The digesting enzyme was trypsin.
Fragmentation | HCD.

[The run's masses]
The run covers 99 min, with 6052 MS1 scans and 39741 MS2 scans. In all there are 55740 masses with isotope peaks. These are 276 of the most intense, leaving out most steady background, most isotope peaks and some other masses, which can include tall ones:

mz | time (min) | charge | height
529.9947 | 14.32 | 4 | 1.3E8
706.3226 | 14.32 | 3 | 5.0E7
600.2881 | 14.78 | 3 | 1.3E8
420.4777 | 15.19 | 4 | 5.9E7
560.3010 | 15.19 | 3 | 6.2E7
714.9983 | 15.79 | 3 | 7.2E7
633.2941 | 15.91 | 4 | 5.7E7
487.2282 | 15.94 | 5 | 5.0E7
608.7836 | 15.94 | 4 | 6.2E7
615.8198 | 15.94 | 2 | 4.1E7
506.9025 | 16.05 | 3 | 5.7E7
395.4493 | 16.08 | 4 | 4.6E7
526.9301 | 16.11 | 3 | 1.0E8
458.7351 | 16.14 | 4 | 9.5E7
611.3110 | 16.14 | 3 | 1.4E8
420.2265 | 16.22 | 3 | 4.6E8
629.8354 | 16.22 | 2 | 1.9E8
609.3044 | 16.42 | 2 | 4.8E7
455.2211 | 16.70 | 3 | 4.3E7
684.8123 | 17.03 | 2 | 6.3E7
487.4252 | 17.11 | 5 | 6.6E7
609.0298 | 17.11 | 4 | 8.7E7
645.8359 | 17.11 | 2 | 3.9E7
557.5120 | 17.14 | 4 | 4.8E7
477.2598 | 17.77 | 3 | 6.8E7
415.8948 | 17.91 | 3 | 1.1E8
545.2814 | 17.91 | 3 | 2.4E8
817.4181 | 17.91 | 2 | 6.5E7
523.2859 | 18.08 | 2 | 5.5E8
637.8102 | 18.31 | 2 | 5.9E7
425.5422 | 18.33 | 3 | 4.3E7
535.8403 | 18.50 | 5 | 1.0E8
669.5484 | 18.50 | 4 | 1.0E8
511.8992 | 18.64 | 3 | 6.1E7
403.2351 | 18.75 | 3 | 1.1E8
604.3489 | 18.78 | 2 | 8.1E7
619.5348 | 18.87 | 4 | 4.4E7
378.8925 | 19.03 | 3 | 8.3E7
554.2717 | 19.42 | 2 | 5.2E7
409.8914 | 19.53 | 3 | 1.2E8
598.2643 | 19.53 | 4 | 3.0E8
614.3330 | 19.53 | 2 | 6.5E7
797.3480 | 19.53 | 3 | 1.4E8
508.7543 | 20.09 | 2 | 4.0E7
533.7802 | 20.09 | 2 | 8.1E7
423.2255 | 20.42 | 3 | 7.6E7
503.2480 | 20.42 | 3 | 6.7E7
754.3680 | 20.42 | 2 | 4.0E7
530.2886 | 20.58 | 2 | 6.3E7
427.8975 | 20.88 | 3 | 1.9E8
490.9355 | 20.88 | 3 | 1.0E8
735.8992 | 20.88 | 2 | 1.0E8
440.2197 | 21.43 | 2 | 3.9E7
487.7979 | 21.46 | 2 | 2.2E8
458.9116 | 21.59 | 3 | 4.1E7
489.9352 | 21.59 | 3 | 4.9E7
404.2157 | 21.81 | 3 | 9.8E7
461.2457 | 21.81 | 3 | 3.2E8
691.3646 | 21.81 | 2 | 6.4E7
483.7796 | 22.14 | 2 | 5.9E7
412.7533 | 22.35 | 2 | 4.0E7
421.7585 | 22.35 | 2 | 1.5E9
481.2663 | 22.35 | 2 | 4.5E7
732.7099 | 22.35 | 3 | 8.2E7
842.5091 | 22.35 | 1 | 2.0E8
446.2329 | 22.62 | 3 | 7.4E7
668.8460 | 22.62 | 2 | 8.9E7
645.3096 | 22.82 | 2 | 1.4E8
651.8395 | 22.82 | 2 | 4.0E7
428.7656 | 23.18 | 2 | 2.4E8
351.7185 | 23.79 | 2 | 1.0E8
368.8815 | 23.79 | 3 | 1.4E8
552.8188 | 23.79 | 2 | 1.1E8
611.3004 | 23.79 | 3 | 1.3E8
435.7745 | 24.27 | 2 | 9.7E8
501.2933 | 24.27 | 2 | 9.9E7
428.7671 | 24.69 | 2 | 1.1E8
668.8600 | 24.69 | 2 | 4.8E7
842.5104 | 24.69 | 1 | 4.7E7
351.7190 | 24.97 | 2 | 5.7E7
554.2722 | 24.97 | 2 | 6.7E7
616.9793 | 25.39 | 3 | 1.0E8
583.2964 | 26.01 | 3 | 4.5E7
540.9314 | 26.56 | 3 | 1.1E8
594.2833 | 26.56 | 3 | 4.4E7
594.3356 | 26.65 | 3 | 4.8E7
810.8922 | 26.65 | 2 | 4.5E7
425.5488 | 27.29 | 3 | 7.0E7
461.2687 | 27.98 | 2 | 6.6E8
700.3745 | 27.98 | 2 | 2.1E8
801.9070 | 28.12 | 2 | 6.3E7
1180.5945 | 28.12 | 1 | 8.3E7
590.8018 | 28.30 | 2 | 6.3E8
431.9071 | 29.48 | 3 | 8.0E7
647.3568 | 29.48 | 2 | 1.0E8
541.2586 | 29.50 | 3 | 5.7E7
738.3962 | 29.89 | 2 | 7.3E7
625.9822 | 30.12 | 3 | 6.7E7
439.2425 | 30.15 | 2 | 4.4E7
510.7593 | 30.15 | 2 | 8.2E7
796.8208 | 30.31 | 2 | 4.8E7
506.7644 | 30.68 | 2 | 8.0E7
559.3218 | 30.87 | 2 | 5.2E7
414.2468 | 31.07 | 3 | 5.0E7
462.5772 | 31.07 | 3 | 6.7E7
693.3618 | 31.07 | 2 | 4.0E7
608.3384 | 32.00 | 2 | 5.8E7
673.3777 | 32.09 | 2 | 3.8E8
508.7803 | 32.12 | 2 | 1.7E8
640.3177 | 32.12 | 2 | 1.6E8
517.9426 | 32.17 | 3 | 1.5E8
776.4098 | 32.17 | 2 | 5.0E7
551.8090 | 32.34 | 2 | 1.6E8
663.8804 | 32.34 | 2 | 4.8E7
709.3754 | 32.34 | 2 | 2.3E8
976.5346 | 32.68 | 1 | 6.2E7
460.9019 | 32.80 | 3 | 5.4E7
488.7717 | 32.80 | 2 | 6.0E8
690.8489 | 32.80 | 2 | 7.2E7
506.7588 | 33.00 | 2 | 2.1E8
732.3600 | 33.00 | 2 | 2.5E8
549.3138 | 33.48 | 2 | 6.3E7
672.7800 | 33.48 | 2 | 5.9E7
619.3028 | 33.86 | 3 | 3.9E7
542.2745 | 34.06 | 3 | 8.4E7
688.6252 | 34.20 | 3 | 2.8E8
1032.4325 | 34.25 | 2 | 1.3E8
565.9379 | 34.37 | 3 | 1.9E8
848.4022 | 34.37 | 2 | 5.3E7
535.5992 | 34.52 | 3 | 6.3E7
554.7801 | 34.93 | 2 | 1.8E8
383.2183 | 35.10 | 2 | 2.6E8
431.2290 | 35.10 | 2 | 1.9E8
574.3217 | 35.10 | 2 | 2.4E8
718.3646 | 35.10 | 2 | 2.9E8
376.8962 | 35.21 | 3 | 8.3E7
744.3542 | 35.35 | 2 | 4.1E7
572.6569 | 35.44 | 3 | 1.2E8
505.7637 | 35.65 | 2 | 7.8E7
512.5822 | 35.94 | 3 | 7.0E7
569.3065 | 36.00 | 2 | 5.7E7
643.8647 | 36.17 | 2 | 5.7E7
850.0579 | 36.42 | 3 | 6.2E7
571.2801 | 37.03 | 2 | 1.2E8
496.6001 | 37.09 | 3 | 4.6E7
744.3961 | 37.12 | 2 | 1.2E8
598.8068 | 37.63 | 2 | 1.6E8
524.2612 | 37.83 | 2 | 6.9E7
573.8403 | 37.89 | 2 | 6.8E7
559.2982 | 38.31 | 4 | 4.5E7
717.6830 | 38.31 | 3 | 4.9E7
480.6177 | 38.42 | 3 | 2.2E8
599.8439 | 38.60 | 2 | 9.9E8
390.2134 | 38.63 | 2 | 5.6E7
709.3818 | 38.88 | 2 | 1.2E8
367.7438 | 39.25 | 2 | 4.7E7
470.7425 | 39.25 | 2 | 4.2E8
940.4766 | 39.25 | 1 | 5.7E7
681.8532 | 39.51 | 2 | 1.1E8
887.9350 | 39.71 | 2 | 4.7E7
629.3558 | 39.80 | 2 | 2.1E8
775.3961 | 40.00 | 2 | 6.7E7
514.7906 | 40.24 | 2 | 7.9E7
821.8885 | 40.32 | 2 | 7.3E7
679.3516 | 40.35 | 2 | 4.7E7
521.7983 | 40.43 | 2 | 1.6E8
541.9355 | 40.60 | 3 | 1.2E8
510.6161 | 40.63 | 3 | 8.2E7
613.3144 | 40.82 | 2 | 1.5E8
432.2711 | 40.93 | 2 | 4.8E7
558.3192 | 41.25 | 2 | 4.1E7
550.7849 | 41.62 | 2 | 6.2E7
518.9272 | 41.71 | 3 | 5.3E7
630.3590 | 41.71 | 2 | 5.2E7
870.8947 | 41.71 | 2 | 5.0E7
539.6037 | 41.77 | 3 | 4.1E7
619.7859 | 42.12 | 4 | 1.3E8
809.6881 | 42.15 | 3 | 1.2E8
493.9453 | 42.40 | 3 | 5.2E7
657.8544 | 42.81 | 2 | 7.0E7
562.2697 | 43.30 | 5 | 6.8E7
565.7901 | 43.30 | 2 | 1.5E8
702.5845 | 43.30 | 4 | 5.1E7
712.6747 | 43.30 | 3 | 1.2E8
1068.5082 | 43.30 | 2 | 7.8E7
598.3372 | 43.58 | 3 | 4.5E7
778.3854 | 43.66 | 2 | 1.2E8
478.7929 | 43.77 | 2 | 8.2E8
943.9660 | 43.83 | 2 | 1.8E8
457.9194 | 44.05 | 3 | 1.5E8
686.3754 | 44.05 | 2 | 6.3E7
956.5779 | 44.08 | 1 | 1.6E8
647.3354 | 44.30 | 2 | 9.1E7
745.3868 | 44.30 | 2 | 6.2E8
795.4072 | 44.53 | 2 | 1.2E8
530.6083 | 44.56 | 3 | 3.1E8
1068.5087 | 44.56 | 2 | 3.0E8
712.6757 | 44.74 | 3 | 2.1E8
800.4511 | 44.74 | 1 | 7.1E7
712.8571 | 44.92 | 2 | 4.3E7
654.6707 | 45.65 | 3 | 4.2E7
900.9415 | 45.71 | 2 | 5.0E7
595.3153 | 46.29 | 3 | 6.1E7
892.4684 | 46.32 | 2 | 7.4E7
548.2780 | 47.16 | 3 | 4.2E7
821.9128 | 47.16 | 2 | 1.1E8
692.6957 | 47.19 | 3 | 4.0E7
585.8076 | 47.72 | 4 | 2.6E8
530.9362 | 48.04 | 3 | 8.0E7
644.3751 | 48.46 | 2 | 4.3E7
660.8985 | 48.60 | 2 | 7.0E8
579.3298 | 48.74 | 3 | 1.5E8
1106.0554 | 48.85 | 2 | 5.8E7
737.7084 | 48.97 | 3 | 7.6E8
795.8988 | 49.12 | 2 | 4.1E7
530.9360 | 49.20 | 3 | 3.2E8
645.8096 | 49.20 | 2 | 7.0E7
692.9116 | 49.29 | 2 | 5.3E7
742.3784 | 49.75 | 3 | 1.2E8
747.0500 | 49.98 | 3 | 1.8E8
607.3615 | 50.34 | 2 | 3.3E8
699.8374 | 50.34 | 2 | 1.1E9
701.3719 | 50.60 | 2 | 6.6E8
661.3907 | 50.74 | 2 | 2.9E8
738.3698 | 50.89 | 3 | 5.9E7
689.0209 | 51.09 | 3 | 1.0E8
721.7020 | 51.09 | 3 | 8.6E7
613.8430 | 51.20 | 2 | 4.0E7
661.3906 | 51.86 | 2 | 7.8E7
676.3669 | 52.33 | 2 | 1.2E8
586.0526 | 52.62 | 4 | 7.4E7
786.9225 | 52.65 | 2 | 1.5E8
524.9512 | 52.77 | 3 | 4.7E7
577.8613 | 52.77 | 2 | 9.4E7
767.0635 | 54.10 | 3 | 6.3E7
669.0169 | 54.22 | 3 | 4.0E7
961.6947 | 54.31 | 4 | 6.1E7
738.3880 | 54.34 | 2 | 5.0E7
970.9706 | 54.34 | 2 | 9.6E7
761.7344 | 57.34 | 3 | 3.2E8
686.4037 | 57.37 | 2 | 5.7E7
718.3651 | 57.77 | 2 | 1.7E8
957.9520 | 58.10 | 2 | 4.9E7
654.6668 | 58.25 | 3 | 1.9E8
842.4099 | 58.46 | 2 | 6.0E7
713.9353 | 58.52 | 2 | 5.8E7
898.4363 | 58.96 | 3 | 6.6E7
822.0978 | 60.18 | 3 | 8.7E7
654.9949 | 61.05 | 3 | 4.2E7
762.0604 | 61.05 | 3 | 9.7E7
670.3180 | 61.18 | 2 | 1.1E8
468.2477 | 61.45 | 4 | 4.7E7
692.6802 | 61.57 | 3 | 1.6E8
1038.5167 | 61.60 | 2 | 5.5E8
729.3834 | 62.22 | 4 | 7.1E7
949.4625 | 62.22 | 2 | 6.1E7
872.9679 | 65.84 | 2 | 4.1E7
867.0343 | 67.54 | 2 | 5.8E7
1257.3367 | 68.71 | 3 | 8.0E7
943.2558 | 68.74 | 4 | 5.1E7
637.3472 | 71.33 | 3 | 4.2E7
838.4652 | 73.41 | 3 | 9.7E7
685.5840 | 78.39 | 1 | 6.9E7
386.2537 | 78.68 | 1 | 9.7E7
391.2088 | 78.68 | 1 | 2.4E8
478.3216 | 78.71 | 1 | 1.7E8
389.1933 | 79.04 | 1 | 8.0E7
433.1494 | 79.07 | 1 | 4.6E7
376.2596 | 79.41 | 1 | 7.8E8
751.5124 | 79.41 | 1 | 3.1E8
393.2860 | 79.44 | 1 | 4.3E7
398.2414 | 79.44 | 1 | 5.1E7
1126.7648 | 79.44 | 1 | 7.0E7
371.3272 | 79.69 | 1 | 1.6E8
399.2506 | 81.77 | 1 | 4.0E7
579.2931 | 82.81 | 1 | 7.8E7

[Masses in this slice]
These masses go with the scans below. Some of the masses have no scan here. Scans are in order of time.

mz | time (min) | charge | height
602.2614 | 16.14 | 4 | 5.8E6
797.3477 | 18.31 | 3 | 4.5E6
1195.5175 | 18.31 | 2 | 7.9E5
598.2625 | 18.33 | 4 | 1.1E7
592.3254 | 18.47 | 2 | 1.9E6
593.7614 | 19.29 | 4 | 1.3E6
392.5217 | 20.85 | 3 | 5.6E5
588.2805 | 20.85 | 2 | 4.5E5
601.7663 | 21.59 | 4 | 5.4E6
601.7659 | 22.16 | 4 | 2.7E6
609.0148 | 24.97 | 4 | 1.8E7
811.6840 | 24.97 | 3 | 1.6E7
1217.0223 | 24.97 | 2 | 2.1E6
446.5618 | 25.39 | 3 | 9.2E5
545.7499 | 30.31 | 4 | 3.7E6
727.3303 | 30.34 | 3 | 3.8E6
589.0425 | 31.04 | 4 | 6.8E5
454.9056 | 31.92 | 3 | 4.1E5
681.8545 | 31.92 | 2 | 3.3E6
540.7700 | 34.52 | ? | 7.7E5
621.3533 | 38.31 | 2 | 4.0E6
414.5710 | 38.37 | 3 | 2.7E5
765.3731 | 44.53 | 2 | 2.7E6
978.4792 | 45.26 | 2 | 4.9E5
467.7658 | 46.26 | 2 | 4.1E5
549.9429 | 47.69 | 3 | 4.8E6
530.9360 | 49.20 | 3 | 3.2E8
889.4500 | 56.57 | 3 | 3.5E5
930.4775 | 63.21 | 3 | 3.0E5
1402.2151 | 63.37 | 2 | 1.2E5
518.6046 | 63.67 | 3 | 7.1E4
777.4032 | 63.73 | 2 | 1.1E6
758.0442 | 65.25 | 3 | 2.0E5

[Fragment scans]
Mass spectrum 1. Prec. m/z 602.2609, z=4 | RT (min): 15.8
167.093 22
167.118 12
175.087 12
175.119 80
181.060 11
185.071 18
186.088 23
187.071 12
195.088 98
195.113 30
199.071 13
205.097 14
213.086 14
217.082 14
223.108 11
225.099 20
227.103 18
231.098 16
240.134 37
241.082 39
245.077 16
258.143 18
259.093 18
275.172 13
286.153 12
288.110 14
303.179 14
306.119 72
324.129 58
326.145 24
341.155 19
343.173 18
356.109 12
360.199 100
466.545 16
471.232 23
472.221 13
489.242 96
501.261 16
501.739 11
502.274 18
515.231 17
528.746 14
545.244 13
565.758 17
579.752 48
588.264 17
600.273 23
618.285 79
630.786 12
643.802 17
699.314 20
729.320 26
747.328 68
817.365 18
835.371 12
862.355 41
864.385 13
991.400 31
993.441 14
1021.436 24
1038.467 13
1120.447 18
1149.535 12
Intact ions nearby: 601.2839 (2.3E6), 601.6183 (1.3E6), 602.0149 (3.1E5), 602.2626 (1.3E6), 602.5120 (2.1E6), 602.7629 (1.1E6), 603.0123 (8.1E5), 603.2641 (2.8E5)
Peak labels:
y1: 175.119
y2: 303.179
y3: 360.199
y4: 489.242
y5: 618.285
y6: 747.328
y7: 862.355
y8: 991.400
y9: 1120.447
b2: 195.088
b3: 324.129
b8++: 515.231
b9++: 579.752
b10++: 643.802
y2-NH3: 286.153
y3-NH3: 343.173
y4-H2O: 471.232
y5-H2O: 600.273
y6-H2O: 729.320
b3-H2O: 306.119
b11-H2O++: 699.314
a2: 167.093
int. GQ: 186.088
int. GE: 187.071
int. ED-CO: 217.082
int. EE-CO: 231.098
int. EK-H2O: 240.134
int. EE-H2O: 241.082
int. ED: 245.077
int. EK: 258.143
int. EE: 259.093
int. GEW(ox)R: 545.244
Call: HGEW(ox)RPSYEKEEDEEEGQR 65% or HGEWRP(ox)SYEKEEDEEEGQR 5% or other 30%
Too few site-determining ions to place the modification firmly.

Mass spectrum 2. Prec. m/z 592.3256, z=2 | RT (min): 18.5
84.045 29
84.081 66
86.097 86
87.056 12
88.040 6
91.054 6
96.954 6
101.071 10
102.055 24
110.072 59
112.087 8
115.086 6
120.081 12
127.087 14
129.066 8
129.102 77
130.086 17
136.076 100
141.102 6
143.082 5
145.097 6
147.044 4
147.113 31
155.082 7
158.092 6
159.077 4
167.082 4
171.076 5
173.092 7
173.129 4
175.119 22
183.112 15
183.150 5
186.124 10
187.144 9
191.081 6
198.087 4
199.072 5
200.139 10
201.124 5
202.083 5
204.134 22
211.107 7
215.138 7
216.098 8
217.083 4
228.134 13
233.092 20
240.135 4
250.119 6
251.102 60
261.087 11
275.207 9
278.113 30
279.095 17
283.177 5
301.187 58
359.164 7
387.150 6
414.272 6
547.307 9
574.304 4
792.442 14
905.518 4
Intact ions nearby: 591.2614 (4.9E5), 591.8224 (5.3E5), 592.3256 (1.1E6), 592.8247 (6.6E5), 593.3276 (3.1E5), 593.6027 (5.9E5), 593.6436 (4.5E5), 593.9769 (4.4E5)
Peak labels:
y1: 147.113
y2: 204.134
y3: 301.187
y4: 414.272
b2: 228.134
y1-H2O: 129.102
y1-NH3: 130.086
y2-H2O: 186.124
y3-H2O: 283.177
b2-NH3: 211.107
a2: 200.139
Imm-K-NH3: 84.081
Imm-L/I: 86.097
Imm-N: 87.056
Call: LNTNNAAALPGK 90%

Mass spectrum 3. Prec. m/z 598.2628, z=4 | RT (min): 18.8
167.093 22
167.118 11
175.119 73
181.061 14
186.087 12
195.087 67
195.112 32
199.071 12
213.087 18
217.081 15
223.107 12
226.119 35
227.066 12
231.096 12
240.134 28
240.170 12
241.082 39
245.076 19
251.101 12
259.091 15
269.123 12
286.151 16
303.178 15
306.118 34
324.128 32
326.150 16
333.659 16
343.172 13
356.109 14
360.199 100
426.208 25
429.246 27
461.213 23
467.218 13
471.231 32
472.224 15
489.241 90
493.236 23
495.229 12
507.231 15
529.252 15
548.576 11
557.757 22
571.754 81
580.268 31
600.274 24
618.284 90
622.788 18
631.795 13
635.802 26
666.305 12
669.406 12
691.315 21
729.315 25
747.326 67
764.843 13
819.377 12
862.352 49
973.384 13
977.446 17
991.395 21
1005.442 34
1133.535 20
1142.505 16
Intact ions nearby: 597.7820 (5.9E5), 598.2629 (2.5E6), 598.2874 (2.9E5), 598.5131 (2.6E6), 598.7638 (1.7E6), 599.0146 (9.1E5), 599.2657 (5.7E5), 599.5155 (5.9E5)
Peak labels:
y1: 175.119
y2: 303.178
y3: 360.199
y4: 489.241
y5: 618.284
y6: 747.326
y7: 862.352
y8: 991.395
b2: 195.087
b3: 324.128
b5: 666.305
b5++: 333.659
b8++: 507.231
b9: 1142.505
b9++: 571.754
b10++: 635.802
b11+++: 467.218
b12++: 764.843
b13+++: 548.576
y2-NH3: 286.151
y3-NH3: 343.172
y4-H2O: 471.231
y5-H2O: 600.274
y6-H2O: 729.315
y8-H2O: 973.384
b3-H2O: 306.118
b11-H2O++: 691.315
a2: 167.093
int. GQ: 186.087
int. ED-CO: 217.081
int. SY-CO: 223.107
int. ED-H2O: 227.066
int. EE-CO: 231.096
int. EE-H2O: 241.082
int. ED: 245.076
int. SY: 251.101
int. EE: 259.091
int. GEWR: 529.252
Call: HGEWRPSYEKEEDEEEGQR 99%

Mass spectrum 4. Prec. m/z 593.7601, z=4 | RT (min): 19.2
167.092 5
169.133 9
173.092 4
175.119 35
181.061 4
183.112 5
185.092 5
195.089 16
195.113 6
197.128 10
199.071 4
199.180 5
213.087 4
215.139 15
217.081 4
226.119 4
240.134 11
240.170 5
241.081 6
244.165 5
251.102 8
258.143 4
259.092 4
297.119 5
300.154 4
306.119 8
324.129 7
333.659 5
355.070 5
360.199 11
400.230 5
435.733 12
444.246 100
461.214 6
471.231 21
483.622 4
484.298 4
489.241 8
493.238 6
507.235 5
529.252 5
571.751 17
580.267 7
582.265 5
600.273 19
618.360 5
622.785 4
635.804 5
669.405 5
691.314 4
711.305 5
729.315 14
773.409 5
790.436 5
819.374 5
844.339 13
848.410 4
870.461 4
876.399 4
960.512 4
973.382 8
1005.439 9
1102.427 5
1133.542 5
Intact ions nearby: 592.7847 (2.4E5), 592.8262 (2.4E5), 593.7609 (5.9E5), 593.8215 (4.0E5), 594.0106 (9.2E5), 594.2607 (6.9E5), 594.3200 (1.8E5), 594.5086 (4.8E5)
Peak labels: nothing assigned
Call: unknown

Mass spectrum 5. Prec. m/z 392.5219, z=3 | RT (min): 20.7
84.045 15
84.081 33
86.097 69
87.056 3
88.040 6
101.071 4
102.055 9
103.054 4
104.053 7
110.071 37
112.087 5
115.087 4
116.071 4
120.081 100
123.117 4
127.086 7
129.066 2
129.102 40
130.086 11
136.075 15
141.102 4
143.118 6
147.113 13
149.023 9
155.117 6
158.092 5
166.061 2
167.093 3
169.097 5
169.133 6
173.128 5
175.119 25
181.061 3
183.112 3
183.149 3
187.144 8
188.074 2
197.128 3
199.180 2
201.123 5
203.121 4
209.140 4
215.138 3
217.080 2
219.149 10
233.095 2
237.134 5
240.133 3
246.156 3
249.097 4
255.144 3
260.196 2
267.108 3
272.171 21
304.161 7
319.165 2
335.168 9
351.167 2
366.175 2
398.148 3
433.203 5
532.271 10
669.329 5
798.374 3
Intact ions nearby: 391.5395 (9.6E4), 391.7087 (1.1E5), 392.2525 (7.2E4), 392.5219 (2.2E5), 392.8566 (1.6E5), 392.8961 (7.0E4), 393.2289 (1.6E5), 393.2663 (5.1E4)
Peak labels:
y1: 175.119
y2: 304.161
y3: 433.203
y4: 532.271
y5: 669.329
y5++: 335.168
y6: 798.374
y1-NH3: 158.092
a2: 219.149
int. EHV: 366.175
int. MEH: 398.148
Imm-E-H2O: 84.045
Imm-E: 102.055
Imm-M: 104.053
Imm-H: 110.071
Imm-R-NH3: 112.087
Imm-F: 120.081
Call: FVMEHVEER 99%

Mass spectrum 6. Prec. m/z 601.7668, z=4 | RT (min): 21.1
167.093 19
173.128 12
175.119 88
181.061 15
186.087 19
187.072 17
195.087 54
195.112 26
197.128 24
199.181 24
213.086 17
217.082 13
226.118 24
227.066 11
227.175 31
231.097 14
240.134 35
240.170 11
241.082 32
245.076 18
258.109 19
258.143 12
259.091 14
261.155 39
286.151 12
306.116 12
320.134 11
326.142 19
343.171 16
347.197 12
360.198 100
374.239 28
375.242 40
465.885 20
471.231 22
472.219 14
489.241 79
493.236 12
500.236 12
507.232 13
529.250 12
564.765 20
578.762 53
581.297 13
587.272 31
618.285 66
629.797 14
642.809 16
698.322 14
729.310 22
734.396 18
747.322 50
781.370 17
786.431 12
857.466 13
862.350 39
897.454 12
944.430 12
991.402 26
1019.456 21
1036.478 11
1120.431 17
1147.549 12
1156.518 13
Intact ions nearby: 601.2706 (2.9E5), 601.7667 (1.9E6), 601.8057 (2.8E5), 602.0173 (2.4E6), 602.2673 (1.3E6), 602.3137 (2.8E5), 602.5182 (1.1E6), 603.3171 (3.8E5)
Relative to scan 3, this peptide measures about 14.02 Da heavier. Recurring here: scan 3's b8++, y1, y3, y4, y5, y6, y7 and y8. Shifted by that mass, divided by the ion's charge: scan 3's b9 to 1156.518, b9++ to 578.762, b10++ to 642.809.
Peak labels:
y1: 175.119
y3: 360.198
y4: 489.241
y5: 618.285
y6: 747.322
y7: 862.350
y8: 991.402
y9: 1120.431
b2: 195.087
b8++: 507.232
b9: 1156.518
b9++: 578.762
b10++: 642.809
y2-NH3: 286.151
y3-NH3: 343.171
y4-H2O: 471.231
y4-NH3: 472.219
y6-H2O: 729.310
b3-H2O: 306.116
b11-H2O++: 698.322
a2: 167.093
int. GQ: 186.087
int. GE: 187.072
int. ED-CO: 217.082
int. ED-H2O: 227.066
int. EE-CO: 231.097
int. KE-H2O: 240.134
int. EE-H2O: 241.082
int. ED: 245.076
int. KE: 258.143
int. EE: 259.091
int. GEWR: 529.250
Call: HGEWRPSYE(me)KEEDEEEGQR 70% or HGE(me)WRPSYEKEEDEEEGQR 15%
Too few site-determining ions to place the modification firmly.

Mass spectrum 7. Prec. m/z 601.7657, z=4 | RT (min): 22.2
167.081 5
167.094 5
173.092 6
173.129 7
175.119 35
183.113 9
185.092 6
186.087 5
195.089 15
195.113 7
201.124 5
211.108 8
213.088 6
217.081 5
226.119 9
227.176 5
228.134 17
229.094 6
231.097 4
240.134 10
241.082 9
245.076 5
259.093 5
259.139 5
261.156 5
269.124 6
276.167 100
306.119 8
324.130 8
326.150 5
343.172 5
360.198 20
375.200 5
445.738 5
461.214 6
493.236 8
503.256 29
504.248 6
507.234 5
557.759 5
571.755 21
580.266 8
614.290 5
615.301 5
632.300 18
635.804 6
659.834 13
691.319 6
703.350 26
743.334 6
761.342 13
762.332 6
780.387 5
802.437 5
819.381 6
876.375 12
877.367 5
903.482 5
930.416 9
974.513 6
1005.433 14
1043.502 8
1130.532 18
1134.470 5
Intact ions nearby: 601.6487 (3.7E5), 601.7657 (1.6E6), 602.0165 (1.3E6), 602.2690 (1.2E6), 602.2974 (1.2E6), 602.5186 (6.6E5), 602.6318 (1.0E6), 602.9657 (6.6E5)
Compared with scan 3, the neutral mass is about 14.01 Da heavier. Recurring here: that scan's b2, b3, b8++, b9++, b10++, y1 and y3. Moved by the same mass: scan 3's y4 to 503.256, y5 to 632.300, y6 to 761.342, y7 to 876.375.
Peak labels:
y1: 175.119
y3: 360.198
y4: 503.256
y5: 632.300
y6: 761.342
y7: 876.375
y9: 1134.470
b2: 195.089
b3: 324.130
b8++: 507.234
b9++: 571.755
b10++: 635.804
y3-NH3: 343.172
y5-H2O: 614.290
y6-H2O: 743.334
b3-H2O: 306.119
b11-H2O++: 691.319
a2: 167.094
Call: HGEWRPSYEKEEDEEE(me)GQR 85% or other 15%

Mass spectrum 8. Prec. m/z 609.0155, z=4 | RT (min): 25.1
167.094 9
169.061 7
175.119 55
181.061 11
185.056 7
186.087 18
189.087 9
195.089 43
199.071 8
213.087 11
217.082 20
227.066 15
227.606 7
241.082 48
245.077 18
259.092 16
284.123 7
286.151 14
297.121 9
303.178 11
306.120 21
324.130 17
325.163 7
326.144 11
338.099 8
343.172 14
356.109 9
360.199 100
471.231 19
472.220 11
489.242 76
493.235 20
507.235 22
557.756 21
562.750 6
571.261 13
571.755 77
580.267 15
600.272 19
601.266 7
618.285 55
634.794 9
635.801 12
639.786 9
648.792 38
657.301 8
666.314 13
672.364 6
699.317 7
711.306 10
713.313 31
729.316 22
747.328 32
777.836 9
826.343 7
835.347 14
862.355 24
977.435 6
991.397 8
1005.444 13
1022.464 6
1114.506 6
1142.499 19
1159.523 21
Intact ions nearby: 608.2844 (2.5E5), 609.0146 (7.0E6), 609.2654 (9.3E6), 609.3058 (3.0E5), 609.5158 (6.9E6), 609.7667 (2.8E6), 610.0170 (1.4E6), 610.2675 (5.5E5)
Compared with scan 3, this peptide measures about 43.01 Da heavier. The peaks in common include that scan's y1, y2, y3, y4, y5, y6, y7 and y8. Moved by the same mass, divided by the ion's charge: that scan's b10++ to 657.301.
Peak labels:
y1: 175.119
y2: 303.178
y3: 360.199
y4: 489.242
y5: 618.285
y6: 747.328
y7: 862.355
y8: 991.397
b2: 195.089
b3: 324.130
b5: 666.314
b8++: 507.235
b9: 1142.499
b9++: 571.755
b10++: 657.301
y2-NH3: 286.151
y3-NH3: 343.172
y4-H2O: 471.231
y4-NH3: 472.220
y5-H2O: 600.272
y6-H2O: 729.316
b3-H2O: 306.120
b9-H2O++: 562.750
b10-NH3++: 648.792
b11-NH3++: 713.313
b12-NH3++: 777.836
b13-NH3++: 835.347
a2: 167.094
a9: 1114.506
int. GQ: 186.087
int. ED-CO: 217.082
int. ED-H2O: 227.066
int. EE-H2O: 241.082
int. ED: 245.077
int. EE: 259.092
Call: HGEWRPSYEK(carb)EEDEEEGQR 90%

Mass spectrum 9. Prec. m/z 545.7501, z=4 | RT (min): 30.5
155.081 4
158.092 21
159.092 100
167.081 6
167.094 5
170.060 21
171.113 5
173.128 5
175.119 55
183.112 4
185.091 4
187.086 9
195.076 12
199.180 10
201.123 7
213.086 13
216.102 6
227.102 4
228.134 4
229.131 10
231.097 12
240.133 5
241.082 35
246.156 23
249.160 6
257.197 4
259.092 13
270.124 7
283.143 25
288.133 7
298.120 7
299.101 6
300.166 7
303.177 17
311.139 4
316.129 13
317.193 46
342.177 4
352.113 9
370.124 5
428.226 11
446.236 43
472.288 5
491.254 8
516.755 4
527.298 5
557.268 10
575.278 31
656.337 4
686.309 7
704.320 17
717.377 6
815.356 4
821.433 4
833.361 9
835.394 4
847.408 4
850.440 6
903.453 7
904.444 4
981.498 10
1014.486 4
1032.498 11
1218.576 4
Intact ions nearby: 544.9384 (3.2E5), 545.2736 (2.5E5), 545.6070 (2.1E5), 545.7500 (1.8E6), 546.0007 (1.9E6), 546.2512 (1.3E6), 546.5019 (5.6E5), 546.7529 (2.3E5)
Peak labels:
y1: 175.119
y2: 246.156
y3: 317.193
y4: 446.236
y5: 575.278
y6: 704.320
y7: 833.361
b2: 257.197
b6: 717.377
b7: 903.453
b8: 1032.498
b8++: 516.755
b9: 1218.576
y1-NH3: 158.092
y2-NH3: 229.131
y3-NH3: 300.166
y4-H2O: 428.226
y5-H2O: 557.268
y6-H2O: 686.309
y7-H2O: 815.356
b8-H2O: 1014.486
int. ET-H2O: 213.086
int. ET: 231.097
int. EE-H2O: 241.082
int. EE: 259.092
int. EW-CO: 288.133
int. EW-H2O: 298.120
int. EW: 316.129
Imm-W: 159.092
Call: KKETTEWEWEEEEEAAR 99%

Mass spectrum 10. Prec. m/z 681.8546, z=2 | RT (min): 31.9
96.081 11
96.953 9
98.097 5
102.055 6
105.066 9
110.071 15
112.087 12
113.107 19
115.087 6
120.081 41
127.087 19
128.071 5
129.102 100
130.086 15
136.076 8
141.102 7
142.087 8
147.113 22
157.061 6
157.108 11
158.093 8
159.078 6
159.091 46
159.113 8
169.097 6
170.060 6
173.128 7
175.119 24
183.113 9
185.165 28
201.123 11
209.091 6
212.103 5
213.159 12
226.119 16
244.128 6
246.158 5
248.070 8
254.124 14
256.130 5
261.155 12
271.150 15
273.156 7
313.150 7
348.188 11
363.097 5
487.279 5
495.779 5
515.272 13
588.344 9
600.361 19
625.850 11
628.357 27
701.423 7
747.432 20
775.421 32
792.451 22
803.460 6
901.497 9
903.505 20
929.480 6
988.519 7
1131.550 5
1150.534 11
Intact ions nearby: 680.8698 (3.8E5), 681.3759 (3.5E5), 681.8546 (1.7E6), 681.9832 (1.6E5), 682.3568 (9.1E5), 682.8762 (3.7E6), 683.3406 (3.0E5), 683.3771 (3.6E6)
Peak labels:
y1: 175.119
y2: 246.158
y6: 588.344
y7: 701.423
y9: 903.505
y11: 1150.534
b2: 213.159
y1-H2O: 157.108
y1-NH3: 158.093
a2: 185.165
Imm-R-NH3: 112.087
Call: IVSC(cam)SDITAVAAR 90%

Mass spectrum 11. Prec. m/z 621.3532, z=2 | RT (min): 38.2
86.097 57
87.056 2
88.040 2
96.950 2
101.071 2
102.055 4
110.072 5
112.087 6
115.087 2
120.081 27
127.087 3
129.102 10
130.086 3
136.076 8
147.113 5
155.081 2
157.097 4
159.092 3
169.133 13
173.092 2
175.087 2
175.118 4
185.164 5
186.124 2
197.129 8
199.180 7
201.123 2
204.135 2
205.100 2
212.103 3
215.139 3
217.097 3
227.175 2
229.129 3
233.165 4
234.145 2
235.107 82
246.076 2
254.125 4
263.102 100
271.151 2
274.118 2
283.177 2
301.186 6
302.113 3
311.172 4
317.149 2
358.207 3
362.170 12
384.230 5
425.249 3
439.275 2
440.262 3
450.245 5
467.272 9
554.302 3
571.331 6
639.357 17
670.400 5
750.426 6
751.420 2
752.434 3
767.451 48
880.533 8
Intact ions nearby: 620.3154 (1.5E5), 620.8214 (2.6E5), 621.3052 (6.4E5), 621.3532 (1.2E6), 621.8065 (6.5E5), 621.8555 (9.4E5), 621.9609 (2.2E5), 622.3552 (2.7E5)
Peak labels:
y1: 147.113
y2: 204.135
y3: 301.186
y5: 571.331
y6: 670.400
y7: 767.451
y7++: 384.230
y8: 880.533
b2: 263.102
b3: 362.170
y1-H2O: 129.102
y1-NH3: 130.086
y2-H2O: 186.124
y3-H2O: 283.177
y4-H2O: 439.275
y4-NH3: 440.262
y7-NH3: 750.426
b5-H2O: 554.302
a1: 88.040
a2: 235.107
int. PG-CO: 127.087
int. PG: 155.081
int. PV-CO: 169.133
int. PV: 197.129
int. NR: 271.151
int. PVN: 311.172
int. PVNR: 467.272
Imm-L/I: 86.097
Imm-N: 87.056
Imm-R-NH3: 112.087
Imm-F: 120.081
Call: DFVIPVNRPGK 99%

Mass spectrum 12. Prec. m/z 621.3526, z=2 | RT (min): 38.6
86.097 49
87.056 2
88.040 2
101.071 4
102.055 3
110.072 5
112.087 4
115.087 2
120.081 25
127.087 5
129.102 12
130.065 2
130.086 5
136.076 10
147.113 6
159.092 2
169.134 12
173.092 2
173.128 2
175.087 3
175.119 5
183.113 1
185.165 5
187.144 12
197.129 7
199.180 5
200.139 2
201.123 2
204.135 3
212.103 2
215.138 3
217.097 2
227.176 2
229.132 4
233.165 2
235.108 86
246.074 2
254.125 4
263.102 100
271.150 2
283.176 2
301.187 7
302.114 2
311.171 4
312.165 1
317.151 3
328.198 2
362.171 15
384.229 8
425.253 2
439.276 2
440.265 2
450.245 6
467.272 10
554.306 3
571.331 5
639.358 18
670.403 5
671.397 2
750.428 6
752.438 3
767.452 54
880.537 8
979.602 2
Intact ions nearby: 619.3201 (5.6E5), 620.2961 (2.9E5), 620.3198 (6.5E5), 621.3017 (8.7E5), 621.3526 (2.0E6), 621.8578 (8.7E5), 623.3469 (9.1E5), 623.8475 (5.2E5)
The same precursor as scan 11 and at about the same time. Recurring here: scan 11's y1, y2, y3, y5, y6, y7, y7++ and y8.
Peak labels:
y1: 147.113
y2: 204.135
y3: 301.187
y5: 571.331
y6: 670.403
y7: 767.452
y7++: 384.229
y8: 880.537
y9: 979.602
b2: 263.102
b3: 362.171
y1-H2O: 129.102
y1-NH3: 130.086
y3-H2O: 283.176
y4-H2O: 439.276
y4-NH3: 440.265
y7-NH3: 750.428
a1: 88.040
a2: 235.108
int. PV-CO: 169.134
int. PV: 197.129
int. NR: 271.150
int. PVN: 311.171
int. PVNR: 467.272
Imm-L/I: 86.097
Imm-N: 87.056
Imm-R-NH3: 112.087
Imm-F: 120.081
Call: DFVIPVNRPGK 99%

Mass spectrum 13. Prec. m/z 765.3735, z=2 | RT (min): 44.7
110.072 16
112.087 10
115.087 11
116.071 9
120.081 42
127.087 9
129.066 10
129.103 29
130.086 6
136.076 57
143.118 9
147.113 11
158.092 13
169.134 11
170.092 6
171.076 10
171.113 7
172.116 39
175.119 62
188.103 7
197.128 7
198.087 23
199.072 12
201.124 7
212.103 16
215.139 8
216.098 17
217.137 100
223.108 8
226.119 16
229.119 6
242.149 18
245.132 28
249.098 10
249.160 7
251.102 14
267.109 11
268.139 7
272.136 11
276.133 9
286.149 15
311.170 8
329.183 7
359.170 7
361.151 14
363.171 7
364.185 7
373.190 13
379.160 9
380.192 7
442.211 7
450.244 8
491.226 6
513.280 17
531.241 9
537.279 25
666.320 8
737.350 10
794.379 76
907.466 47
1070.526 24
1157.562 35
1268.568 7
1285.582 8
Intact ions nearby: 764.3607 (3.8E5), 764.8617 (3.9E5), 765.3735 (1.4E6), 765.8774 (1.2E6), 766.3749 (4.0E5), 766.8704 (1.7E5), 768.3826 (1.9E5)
Peak labels:
y1: 175.119
y3: 450.244
y4: 537.279
y5: 666.320
y6: 737.350
y7: 794.379
y8: 907.466
y9: 1070.526
y10: 1157.562
b2: 245.132
b3: 373.190
y1-NH3: 158.092
y2-NH3: 286.149
b4-H2O: 442.211
a2: 217.137
int. GA: 129.066
int. LG-CO: 143.118
int. LG: 171.113
int. QS-CO: 188.103
int. QS-H2O: 198.087
int. QS: 216.098
int. SY-CO: 223.108
int. LQ: 242.149
int. SY: 251.102
int. FQ: 276.133
int. LQS-H2O: 311.170
int. LQS: 329.183
int. QSY-H2O: 361.151
int. SYL: 364.185
int. QSY: 379.160
Imm-R-NH3: 112.087
Imm-F: 120.081
Imm-Y: 136.076
Call: MLQSYLGAESFQR 99%

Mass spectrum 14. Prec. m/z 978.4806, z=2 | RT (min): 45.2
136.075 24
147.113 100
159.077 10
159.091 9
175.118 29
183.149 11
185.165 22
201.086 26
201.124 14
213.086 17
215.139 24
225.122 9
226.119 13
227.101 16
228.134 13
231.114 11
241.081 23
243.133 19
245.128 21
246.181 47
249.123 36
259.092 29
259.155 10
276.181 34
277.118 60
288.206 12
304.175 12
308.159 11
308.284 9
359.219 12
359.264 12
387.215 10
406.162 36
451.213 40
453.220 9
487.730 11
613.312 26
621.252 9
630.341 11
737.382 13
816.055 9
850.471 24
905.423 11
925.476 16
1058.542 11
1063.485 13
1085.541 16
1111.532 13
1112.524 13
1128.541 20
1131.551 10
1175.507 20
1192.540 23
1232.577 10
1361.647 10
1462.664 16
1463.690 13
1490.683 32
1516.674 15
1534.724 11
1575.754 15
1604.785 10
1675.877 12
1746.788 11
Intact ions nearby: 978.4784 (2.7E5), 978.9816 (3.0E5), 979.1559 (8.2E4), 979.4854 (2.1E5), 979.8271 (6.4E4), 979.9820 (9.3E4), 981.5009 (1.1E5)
Peak labels:
y1: 147.113
y2: 246.181
y3: 359.264
b2: 304.175
b3: 451.213
b7: 905.423
b9: 1063.485
b10: 1192.540
b3-CH4SO: 387.215
b5-CH4SO: 613.312
b8-H2O++: 487.730
b10-CH4SO: 1128.541
b10-NH3: 1175.507
a2: 276.181
int. EFE: 406.162
Call: RFM(ox)PEK(carb)GSAEFEELVK 85% or other 15%

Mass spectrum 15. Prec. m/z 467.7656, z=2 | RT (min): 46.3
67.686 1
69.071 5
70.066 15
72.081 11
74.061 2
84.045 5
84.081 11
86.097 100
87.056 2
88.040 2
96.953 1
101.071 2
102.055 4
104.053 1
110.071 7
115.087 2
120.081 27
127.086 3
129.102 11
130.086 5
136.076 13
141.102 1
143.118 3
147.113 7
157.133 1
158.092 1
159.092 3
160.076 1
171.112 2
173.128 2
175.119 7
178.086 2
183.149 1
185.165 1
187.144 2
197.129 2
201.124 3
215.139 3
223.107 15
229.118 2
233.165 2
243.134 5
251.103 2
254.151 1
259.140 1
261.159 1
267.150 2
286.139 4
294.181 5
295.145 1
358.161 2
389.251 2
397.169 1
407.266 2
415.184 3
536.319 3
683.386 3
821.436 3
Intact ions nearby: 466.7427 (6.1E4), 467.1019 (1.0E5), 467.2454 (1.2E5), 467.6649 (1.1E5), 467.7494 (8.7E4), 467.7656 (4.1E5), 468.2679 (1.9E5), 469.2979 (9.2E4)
Peak labels:
y1: 147.113
y2: 294.181
y3: 407.266
y7: 821.436
b2: 171.112
b3: 286.139
y1-H2O: 129.102
y1-NH3: 130.086
y3-H2O: 389.251
a2: 143.118
int. DL-CO: 201.124
int. LE-CO: 215.139
int. DL: 229.118
int. LF-CO: 233.165
int. LE: 243.134
int. LF: 261.159
int. DLE: 358.161
int. GDLE: 415.184
Imm-E-H2O: 84.045
Imm-K-NH3: 84.081
Imm-L/I: 86.097
Imm-D: 88.040
Imm-E: 102.055
Imm-F: 120.081
Call: IGDLELFK 80% or other 20%

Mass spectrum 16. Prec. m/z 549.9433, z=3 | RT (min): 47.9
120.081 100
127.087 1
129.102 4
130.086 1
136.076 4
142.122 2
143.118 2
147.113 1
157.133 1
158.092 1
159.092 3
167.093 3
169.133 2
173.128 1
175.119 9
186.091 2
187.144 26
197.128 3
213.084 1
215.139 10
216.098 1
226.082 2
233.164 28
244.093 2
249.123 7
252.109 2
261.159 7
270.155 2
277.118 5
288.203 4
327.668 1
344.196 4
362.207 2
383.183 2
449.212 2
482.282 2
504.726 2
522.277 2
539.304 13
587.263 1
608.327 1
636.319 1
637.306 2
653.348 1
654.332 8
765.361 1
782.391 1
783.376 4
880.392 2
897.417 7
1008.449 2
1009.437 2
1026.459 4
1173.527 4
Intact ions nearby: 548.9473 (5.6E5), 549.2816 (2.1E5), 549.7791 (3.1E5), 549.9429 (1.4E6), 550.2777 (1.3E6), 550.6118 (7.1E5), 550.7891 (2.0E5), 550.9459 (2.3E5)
Peak labels:
y1: 175.119
y3: 482.282
y5: 782.391
y6: 897.417
y6++: 449.212
y7: 1026.459
y8: 1173.527
y8++: 587.263
y1-NH3: 158.092
y5-NH3: 765.361
y5-NH3++: 383.183
y6-NH3: 880.392
y7-H2O: 1008.449
y7-NH3: 1009.437
y7-H2O++: 504.726
Imm-F: 120.081
Imm-Y: 136.076
Call: FKKAM(ox)EDYHLH(cam)R 35% or other 65%

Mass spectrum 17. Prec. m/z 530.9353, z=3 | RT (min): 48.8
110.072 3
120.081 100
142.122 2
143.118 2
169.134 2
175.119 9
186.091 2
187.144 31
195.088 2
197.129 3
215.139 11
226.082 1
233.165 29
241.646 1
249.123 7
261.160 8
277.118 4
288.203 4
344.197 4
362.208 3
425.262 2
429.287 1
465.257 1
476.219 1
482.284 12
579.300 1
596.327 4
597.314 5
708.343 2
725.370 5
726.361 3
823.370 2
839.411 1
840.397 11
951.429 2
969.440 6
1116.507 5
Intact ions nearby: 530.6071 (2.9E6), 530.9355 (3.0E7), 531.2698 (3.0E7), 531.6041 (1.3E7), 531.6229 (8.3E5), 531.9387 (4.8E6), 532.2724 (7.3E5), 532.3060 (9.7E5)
Peak labels:
y1: 175.119
y3: 425.262
y5: 725.370
y6: 840.397
y7: 969.440
y8: 1116.507
y5-NH3: 708.343
y6-NH3: 823.370
y7-H2O: 951.429
y7-H2O++: 476.219
Imm-H: 110.072
Imm-F: 120.081
Call: FKKAM(ox)EDYHLHR 60% or other 40%

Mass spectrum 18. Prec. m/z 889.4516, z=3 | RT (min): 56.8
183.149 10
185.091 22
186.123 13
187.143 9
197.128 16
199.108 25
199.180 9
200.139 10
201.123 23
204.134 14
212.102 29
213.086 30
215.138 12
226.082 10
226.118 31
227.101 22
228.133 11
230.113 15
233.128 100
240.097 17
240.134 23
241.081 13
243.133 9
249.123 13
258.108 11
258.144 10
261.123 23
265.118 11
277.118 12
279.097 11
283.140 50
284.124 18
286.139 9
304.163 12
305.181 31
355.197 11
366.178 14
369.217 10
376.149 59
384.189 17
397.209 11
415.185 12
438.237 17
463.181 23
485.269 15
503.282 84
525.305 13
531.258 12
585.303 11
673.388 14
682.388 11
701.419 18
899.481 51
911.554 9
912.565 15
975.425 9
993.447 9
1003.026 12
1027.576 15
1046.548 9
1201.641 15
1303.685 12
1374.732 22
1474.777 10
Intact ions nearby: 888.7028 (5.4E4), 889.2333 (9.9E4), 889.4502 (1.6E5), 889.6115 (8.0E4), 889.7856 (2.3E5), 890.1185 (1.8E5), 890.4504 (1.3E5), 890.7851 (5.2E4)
Peak labels:
y2: 204.134
y3: 305.181
y5: 503.282
y7: 673.388
y9: 899.481
y10: 1027.576
y12: 1303.685
y13: 1374.732
b2: 201.123
y2-H2O: 186.123
y5-H2O: 485.269
int. PGQ: 283.140
int. PEG: 284.124
int. EKP: 355.197
int. PYD: 376.149
int. PGQT: 384.189
int. PEGL: 397.209
int. PYDS: 463.181
int. PGQTF: 531.258
Call: SLPYDSPGQTFVAFEKPEGLPTTGK 90%

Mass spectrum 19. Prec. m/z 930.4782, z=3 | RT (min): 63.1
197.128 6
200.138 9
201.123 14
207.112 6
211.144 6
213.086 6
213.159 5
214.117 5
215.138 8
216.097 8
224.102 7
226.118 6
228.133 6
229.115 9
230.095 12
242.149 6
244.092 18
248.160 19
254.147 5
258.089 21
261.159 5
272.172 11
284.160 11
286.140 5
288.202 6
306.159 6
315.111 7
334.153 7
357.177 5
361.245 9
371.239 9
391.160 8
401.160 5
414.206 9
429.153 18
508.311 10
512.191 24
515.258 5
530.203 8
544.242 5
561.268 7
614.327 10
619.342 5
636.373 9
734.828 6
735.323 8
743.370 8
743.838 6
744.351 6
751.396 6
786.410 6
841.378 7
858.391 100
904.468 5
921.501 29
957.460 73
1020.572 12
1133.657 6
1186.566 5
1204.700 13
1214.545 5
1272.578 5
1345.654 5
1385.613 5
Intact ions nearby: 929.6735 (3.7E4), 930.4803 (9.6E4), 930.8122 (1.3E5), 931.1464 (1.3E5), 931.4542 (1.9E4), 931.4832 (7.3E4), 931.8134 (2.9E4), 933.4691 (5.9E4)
Peak labels:
y2: 248.160
y3: 361.245
y4: 508.311
y5: 636.373
y6: 751.396
y8: 921.501
y9: 1020.572
y10: 1133.657
y11: 1204.700
b3: 414.206
b4: 515.258
b5: 614.327
b6: 743.370
b7: 858.391
b8: 957.460
b10: 1214.545
b12: 1385.613
b13++: 743.838
y5-NH3: 619.342
y8-NH3: 904.468
b7-NH3: 841.378
b13-H2O++: 734.828
b13-NH3++: 735.323
int. VP: 197.128
int. TV: 201.123
int. LV: 213.159
int. IT: 215.138
int. NT: 216.097
int. PC(cam)-CO: 230.095
int. DQ: 244.092
int. PC(cam): 258.089
int. FI: 261.159
int. GLD: 286.140
int. PC(cam)G: 315.111
int. LDQ: 357.177
int. DQF: 391.160
int. PC(cam)GN: 429.153
int. PC(cam)GNT: 530.203
Call: RQETVEDVPC(cam)GNTVALVGLDQFITK 99%

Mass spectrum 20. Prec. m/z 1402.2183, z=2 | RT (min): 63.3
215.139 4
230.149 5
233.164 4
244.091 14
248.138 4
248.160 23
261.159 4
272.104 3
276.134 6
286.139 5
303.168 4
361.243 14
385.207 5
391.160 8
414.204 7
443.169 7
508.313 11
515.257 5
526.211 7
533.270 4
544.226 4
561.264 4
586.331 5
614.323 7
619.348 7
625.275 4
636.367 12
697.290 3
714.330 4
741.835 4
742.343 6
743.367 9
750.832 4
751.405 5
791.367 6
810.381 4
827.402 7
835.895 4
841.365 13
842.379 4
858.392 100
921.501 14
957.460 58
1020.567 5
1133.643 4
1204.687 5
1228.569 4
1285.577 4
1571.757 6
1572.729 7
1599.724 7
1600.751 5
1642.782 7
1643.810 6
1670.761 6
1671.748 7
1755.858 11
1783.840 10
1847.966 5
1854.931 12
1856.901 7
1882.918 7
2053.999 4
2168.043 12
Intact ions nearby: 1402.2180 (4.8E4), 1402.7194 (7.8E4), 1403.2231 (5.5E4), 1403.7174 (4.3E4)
Compared with scan 19, this peptide measures about 14.01 Da heavier. The peaks in common include scan 19's y3, y4, y5, y6, y8, y9, y10 and y11. Moved by the same mass, divided by the ion's charge: that scan's b10 to 1228.569, b13++ to 750.832.
Peak labels:
y2: 248.160
y3: 361.243
y4: 508.313
y5: 636.367
y6: 751.405
y8: 921.501
y9: 1020.567
y10: 1133.643
y11: 1204.687
b3: 414.204
b4: 515.257
b5: 614.323
b6: 743.367
b7: 858.392
b8: 957.460
b10: 1228.569
b11: 1285.577
b13++: 750.832
b14: 1599.724
b15: 1670.761
b15++: 835.895
b16: 1783.840
b17: 1882.918
b20: 2168.043
y2-H2O: 230.149
y5-NH3: 619.348
b7-NH3: 841.365
b13-H2O++: 741.835
b14-H2O++: 791.367
a5: 586.331
a15: 1642.782
a16: 1755.858
a17: 1854.931
int. IT: 215.139
int. FI-CO: 233.164
int. DQ: 244.091
int. QF-CO: 248.138
int. FI: 261.159
int. PC(pam): 272.104
int. QF: 276.134
int. GLD: 286.139
int. VGLD: 385.207
int. DQF: 391.160
int. PC(pam)GN: 443.169
b13-H2O++ isotope: 742.343
Call: RQETVEDVPC(pam)GNTVALVGLDQFITK 75% or other 25%

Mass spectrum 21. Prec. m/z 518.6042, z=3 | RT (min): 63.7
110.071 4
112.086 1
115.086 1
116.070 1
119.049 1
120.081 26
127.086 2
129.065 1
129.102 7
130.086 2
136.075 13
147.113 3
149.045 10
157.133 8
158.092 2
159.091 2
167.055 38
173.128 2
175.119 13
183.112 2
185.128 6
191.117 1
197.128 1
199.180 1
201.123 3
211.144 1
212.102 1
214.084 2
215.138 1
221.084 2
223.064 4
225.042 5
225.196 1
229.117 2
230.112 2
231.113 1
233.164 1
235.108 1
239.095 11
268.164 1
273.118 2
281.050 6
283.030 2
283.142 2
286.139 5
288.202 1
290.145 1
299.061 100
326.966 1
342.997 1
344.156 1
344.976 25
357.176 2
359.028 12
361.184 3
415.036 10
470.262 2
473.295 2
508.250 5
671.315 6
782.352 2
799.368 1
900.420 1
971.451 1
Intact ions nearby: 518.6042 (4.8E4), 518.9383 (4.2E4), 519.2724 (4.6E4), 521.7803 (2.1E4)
Peak labels:
y1: 175.119
y2: 290.145
y3: 361.184
y4: 508.250
y5: 671.315
y6: 799.368
y7: 900.420
y8: 971.451
b2: 185.128
b5: 470.262
y1-NH3: 158.092
y2-NH3: 273.118
y3-NH3: 344.156
y6-NH3: 782.352
a2: 157.133
int. IGD: 286.139
int. AIGD: 357.176
Imm-R-NH3: 112.086
Imm-F: 120.081
Imm-Y: 136.075
Call: LAIGDLATQYFADR 99%

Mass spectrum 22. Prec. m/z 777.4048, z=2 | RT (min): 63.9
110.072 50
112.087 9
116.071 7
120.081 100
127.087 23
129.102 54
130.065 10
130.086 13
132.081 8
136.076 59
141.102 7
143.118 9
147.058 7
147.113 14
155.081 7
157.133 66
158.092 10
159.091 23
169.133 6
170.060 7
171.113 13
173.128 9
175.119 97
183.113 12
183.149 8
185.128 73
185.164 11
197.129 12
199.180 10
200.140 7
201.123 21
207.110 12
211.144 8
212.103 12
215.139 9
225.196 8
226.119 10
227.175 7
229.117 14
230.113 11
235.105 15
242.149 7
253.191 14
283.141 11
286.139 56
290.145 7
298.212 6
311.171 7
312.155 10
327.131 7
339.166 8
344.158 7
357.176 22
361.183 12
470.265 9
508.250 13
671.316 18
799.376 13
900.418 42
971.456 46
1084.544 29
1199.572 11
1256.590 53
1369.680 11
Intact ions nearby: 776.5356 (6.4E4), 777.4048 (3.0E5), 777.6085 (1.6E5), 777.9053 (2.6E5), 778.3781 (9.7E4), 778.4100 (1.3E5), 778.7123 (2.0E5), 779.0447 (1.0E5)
The same neutral mass as scan 21, in a different charge state and at about the same time. Shared peaks include scan 21's y1, y2, y3, y4, y5, y6, y7 and y8.
Peak labels:
y1: 175.119
y2: 290.145
y3: 361.183
y4: 508.250
y5: 671.316
y6: 799.376
y7: 900.418
y8: 971.456
y9: 1084.544
y10: 1199.572
y11: 1256.590
y12: 1369.680
b2: 185.128
b3: 298.212
b5: 470.265
y1-NH3: 158.092
y3-NH3: 344.158
a2: 157.133
int. IG-CO: 143.118
int. IG: 171.113
int. DL-CO: 201.123
int. TQ-H2O: 212.103
int. DL: 229.117
int. TQ: 230.113
int. AIG: 242.149
int. IGD: 286.139
int. AIGD: 357.176
Imm-R-NH3: 112.087
Imm-F: 120.081
Imm-Y: 136.076
Call: LAIGDLATQYFADR 99%

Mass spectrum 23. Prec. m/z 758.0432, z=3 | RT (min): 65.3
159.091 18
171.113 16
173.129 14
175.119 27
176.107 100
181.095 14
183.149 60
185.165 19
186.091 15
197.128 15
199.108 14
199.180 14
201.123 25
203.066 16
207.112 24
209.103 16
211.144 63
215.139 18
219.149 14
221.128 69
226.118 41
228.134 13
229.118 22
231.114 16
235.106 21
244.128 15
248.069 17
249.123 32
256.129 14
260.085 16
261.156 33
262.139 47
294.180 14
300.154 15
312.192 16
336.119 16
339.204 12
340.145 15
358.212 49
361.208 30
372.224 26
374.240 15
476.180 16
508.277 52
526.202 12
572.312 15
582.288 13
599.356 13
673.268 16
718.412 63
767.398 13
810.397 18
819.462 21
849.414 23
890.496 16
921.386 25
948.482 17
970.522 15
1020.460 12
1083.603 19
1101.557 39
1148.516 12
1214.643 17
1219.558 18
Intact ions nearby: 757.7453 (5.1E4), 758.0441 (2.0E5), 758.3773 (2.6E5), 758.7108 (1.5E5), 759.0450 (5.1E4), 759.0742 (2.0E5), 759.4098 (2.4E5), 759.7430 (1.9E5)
Peak labels:
y2: 262.139
y3: 361.208
y4: 508.277
y6: 718.412
y7: 819.462
y8: 890.496
b2: 249.123
b8: 921.386
b9: 1020.460
b11: 1148.516
b12: 1219.558
y2-H2O: 244.128
b2-H2O: 231.114
a2: 221.128
int. VAG: 228.134
int. TPI-H2O: 294.180
int. TPI: 312.192
int. AMH: 340.145
int. PIF: 358.212
Call: FTFDAMHAVAGAYATPIFVDK 99%

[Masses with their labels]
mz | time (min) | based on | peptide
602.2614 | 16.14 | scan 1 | HGEW(ox)RPSYEKEEDEEEGQR (uncertain)
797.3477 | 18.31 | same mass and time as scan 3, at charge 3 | HGEWRPSYEKEEDEEEGQR
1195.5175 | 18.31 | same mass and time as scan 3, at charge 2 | HGEWRPSYEKEEDEEEGQR
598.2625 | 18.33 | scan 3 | HGEWRPSYEKEEDEEEGQR
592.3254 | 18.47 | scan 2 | LNTNNAAALPGK
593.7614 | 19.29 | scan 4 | unknown
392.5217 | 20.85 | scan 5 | FVMEHVEER
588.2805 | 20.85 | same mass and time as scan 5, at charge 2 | FVMEHVEER
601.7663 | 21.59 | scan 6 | HGEWRPSYE(me)KEEDEEEGQR (site uncertain)
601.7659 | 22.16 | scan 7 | HGEWRPSYEKEEDEEE(me)GQR
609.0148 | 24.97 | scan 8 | HGEWRPSYEK(carb)EEDEEEGQR
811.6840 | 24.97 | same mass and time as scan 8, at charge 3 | HGEWRPSYEK(carb)EEDEEEGQR
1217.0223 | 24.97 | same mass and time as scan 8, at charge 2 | HGEWRPSYEK(carb)EEDEEEGQR
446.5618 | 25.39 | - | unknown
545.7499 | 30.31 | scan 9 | KKETTEWEWEEEEEAAR
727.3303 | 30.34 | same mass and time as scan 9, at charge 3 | KKETTEWEWEEEEEAAR
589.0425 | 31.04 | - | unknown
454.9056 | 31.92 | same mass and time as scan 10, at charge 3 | IVSC(cam)SDITAVAAR
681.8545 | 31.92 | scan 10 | IVSC(cam)SDITAVAAR
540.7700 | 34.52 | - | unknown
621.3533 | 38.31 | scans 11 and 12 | DFVIPVNRPGK
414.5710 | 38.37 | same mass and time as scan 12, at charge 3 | DFVIPVNRPGK
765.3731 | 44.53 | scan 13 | MLQSYLGAESFQR
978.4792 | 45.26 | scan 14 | RFM(ox)PEK(carb)GSAEFEELVK
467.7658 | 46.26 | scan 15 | IGDLELFK (uncertain)
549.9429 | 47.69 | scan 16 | FKKAM(ox)EDYHLH(cam)R (only a guess)
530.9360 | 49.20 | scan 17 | FKKAM(ox)EDYHLHR (uncertain)
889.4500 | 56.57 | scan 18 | SLPYDSPGQTFVAFEKPEGLPTTGK
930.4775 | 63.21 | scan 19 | RQETVEDVPC(cam)GNTVALVGLDQFITK
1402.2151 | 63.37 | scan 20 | RQETVEDVPC(pam)GNTVALVGLDQFITK (uncertain)
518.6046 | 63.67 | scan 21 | LAIGDLATQYFADR
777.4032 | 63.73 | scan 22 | LAIGDLATQYFADR
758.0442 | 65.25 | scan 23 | FTFDAMHAVAGAYATPIFVDK